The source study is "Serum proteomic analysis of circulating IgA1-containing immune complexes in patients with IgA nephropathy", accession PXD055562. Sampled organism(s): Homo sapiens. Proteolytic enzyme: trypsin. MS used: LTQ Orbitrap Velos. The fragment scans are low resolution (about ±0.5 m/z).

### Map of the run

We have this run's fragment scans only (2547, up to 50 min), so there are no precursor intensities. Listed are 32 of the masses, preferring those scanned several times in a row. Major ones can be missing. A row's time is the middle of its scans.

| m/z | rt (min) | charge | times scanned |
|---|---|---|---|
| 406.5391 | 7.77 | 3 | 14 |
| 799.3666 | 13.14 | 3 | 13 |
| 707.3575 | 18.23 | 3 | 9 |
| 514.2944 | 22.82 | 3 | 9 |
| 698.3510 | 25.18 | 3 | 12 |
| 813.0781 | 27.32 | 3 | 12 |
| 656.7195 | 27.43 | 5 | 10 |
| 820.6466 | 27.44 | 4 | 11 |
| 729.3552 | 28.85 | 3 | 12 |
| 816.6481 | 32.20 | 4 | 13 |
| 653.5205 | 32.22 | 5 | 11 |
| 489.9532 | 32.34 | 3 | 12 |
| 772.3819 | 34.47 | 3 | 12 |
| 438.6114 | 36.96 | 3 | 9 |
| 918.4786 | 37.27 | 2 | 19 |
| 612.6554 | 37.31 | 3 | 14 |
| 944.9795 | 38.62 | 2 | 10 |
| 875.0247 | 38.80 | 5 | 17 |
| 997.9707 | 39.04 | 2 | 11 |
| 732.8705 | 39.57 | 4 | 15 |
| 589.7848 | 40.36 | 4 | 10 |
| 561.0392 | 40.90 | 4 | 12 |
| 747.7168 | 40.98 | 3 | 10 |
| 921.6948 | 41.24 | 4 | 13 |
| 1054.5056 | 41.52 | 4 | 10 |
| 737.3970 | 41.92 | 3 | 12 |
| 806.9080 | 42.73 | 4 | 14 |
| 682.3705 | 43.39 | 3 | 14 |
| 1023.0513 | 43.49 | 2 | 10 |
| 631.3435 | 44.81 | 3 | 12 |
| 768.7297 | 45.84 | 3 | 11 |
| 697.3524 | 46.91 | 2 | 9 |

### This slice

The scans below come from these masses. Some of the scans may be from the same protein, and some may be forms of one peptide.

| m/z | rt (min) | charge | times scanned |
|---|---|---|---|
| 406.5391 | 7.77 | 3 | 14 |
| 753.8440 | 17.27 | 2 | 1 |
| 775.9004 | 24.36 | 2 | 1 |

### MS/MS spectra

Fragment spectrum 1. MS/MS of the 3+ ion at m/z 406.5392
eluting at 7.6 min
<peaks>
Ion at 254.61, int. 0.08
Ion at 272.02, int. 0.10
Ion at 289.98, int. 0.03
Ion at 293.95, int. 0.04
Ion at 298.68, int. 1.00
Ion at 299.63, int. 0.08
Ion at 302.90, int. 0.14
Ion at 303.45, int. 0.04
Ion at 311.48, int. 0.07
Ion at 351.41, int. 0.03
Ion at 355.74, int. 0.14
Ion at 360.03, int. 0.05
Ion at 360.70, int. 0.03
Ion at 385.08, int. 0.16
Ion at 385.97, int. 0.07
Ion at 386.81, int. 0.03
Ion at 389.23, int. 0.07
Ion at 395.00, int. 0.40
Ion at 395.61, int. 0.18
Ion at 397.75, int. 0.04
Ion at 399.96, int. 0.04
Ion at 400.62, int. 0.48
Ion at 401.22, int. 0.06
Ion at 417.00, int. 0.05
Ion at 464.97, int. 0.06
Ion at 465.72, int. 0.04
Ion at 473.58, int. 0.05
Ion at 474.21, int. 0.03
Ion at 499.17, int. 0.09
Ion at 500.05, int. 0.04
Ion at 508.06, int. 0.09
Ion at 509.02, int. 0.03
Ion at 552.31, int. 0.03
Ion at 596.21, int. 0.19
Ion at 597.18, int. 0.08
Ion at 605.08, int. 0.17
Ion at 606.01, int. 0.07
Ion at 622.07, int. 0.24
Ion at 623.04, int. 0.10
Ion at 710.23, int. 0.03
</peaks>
Peak labels:
272.02 y2 +PR
499.17 y4 +VQ
596.21 y5 +P
298.68 y5 2+
622.07 b6
311.48 b6 2+
360.03 b7 2+ +P
473.58 b9 2+ +VQ
605.08 b6-NH3
500.05 y4 isotope
597.18 y5 isotope
606.01 b6-NH3 isotope
623.04 b6 isotope
Rank 1: GYAQMAPVQPR - moderate, 80%

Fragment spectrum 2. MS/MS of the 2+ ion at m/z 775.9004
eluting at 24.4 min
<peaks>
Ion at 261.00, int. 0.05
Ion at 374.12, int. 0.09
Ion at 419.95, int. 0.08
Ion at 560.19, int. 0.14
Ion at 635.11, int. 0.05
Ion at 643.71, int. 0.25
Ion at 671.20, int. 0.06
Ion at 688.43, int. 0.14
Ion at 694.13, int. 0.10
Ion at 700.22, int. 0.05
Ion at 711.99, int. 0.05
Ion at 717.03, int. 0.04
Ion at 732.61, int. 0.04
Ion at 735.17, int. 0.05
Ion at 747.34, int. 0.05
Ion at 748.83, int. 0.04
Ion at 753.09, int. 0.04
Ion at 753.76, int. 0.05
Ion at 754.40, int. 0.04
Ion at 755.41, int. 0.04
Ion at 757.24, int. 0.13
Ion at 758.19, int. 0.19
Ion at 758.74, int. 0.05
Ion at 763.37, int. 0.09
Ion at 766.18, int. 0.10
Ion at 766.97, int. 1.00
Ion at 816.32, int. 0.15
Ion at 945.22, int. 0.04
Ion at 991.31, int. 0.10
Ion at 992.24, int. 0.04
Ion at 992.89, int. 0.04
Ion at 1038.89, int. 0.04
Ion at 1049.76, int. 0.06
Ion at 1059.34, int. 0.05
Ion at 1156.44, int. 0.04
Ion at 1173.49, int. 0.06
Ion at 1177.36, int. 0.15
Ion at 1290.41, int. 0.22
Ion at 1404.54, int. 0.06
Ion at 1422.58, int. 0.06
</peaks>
Peak labels:
261.00 y2 +NK
374.12 y3 +I
560.19 y4 +W
688.43 y5 +Q
816.32 y6 +K
1059.34 y8 +NE
1173.49 y9 +N
643.71 y10 2+ +L
735.17 b6
991.31 b8 +KQ
1177.36 b9 +W
1290.41 b10 +I
1404.54 b11 +N
671.20 y5-NH3
1156.44 y9-NH3
717.03 b6-H2O
766.97 parent-H2O 2+
992.24 b8 isotope
Rank 1: YTLNNEKQWINK - very strong, 99%

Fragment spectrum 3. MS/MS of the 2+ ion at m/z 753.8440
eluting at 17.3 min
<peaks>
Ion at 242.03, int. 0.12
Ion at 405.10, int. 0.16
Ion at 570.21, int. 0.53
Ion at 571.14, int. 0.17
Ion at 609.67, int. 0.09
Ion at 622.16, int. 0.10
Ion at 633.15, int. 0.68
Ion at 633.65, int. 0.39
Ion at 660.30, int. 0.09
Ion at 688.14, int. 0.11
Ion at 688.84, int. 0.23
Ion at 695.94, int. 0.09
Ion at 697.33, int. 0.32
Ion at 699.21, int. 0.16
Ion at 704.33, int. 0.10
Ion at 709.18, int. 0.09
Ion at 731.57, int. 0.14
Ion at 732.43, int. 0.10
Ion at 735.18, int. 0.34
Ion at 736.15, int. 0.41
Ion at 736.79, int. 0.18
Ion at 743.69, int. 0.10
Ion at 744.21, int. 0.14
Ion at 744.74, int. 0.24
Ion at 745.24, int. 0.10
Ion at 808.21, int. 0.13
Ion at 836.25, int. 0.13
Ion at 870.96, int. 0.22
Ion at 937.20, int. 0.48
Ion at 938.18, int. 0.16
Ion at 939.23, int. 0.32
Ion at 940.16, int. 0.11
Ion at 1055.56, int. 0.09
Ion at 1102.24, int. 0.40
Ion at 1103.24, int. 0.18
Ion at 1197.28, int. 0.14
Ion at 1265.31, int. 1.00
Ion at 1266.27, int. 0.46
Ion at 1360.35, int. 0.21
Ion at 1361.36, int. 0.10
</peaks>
Peak labels:
570.21 y4
699.21 y5 +E
836.25 y6 +H
939.23 y7 +C
1102.24 y8 +Y
1265.31 y9 +Y
633.15 y9 2+
697.33 y10 2+ +Q
242.03 b2 +IQ
405.10 b3 +Y
808.21 b6 +YCH
937.20 b7 +E
1197.28 b9 +PY
1360.35 b10 +Y
688.14 y10-H2O 2+
744.74 parent-H2O 2+
571.14 y4 isotope
938.18 b7 isotope
940.16 y7 isotope
1103.24 y8 isotope
1266.27 y9 isotope
1361.36 b10 isotope
Rank 1: IQYYCHEPYYK - strong, 90%

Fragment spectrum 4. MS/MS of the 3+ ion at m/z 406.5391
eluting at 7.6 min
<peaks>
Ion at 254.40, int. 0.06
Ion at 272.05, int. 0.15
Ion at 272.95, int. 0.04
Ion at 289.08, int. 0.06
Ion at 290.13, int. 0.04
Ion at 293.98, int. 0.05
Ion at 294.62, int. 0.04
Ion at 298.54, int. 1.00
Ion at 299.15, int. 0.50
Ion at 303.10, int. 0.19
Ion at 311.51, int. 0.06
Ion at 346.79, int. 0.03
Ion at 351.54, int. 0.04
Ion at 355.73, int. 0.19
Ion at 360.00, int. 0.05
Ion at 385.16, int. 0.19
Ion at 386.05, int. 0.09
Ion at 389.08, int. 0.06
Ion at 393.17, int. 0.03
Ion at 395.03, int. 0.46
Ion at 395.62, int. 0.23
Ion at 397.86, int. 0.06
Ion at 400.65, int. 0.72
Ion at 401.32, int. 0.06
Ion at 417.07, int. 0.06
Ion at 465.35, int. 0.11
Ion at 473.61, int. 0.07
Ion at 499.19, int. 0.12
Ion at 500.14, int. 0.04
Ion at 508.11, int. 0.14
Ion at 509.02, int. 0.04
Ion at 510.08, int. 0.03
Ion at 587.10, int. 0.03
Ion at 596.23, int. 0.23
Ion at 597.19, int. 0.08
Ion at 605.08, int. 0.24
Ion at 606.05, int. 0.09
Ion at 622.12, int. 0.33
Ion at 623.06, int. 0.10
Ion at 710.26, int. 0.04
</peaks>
Peak labels:
272.05 y2 +PR
499.19 y4 +VQ
596.23 y5 +P
298.54 y5 2+
622.12 b6
311.51 b6 2+
473.61 b9 2+ +PVQ
500.14 y4 isotope
597.19 y5 isotope
623.06 b6 isotope
Rank 1: GYAQMAPVQPR - moderate, 75%

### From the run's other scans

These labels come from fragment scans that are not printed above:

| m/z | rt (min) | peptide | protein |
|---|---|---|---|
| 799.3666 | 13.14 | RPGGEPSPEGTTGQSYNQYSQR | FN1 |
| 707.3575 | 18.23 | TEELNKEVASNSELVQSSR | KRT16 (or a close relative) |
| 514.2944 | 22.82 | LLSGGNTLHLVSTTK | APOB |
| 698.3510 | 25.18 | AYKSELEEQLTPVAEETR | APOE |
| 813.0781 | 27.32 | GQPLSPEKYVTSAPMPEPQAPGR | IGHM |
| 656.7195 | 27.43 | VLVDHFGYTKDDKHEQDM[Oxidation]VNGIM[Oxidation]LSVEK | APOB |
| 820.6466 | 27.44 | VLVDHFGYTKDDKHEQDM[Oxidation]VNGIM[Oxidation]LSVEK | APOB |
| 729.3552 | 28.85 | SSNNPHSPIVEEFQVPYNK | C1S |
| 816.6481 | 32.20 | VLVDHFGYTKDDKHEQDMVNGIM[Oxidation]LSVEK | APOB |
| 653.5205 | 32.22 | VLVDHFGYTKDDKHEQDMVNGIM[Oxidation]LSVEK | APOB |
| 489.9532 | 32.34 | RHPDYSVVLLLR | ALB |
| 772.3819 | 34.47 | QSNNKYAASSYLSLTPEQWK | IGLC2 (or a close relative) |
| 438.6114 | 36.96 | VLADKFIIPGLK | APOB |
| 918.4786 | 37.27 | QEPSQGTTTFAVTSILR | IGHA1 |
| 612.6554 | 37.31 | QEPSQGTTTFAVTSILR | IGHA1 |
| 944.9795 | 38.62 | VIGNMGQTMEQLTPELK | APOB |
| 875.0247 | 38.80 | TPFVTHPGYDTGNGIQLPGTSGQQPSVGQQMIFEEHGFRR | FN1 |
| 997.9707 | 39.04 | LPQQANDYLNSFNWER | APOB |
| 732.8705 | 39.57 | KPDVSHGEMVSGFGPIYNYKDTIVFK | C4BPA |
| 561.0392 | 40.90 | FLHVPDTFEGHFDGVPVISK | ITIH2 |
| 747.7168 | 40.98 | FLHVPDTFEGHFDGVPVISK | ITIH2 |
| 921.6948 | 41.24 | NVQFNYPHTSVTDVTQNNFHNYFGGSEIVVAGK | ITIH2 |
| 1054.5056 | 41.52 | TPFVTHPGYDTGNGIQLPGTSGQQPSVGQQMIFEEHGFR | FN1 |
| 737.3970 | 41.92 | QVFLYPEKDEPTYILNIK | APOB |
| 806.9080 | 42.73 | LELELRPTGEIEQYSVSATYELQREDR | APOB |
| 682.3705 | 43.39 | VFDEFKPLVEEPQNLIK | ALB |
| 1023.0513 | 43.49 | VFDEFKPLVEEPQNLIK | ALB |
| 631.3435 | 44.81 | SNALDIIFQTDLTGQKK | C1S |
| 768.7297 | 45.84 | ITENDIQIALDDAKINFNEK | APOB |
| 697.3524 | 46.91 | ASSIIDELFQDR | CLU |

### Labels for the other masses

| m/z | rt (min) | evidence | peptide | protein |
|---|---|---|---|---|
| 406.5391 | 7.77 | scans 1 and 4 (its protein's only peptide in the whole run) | GYAQMAPVQPR (uncertain) | LAMA5, if the peptide is right (rests on one peptide) |
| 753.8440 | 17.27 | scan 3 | IQYYCHEPYYK | C1R |
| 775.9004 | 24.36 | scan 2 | YTLNNEKQWINK | HP |
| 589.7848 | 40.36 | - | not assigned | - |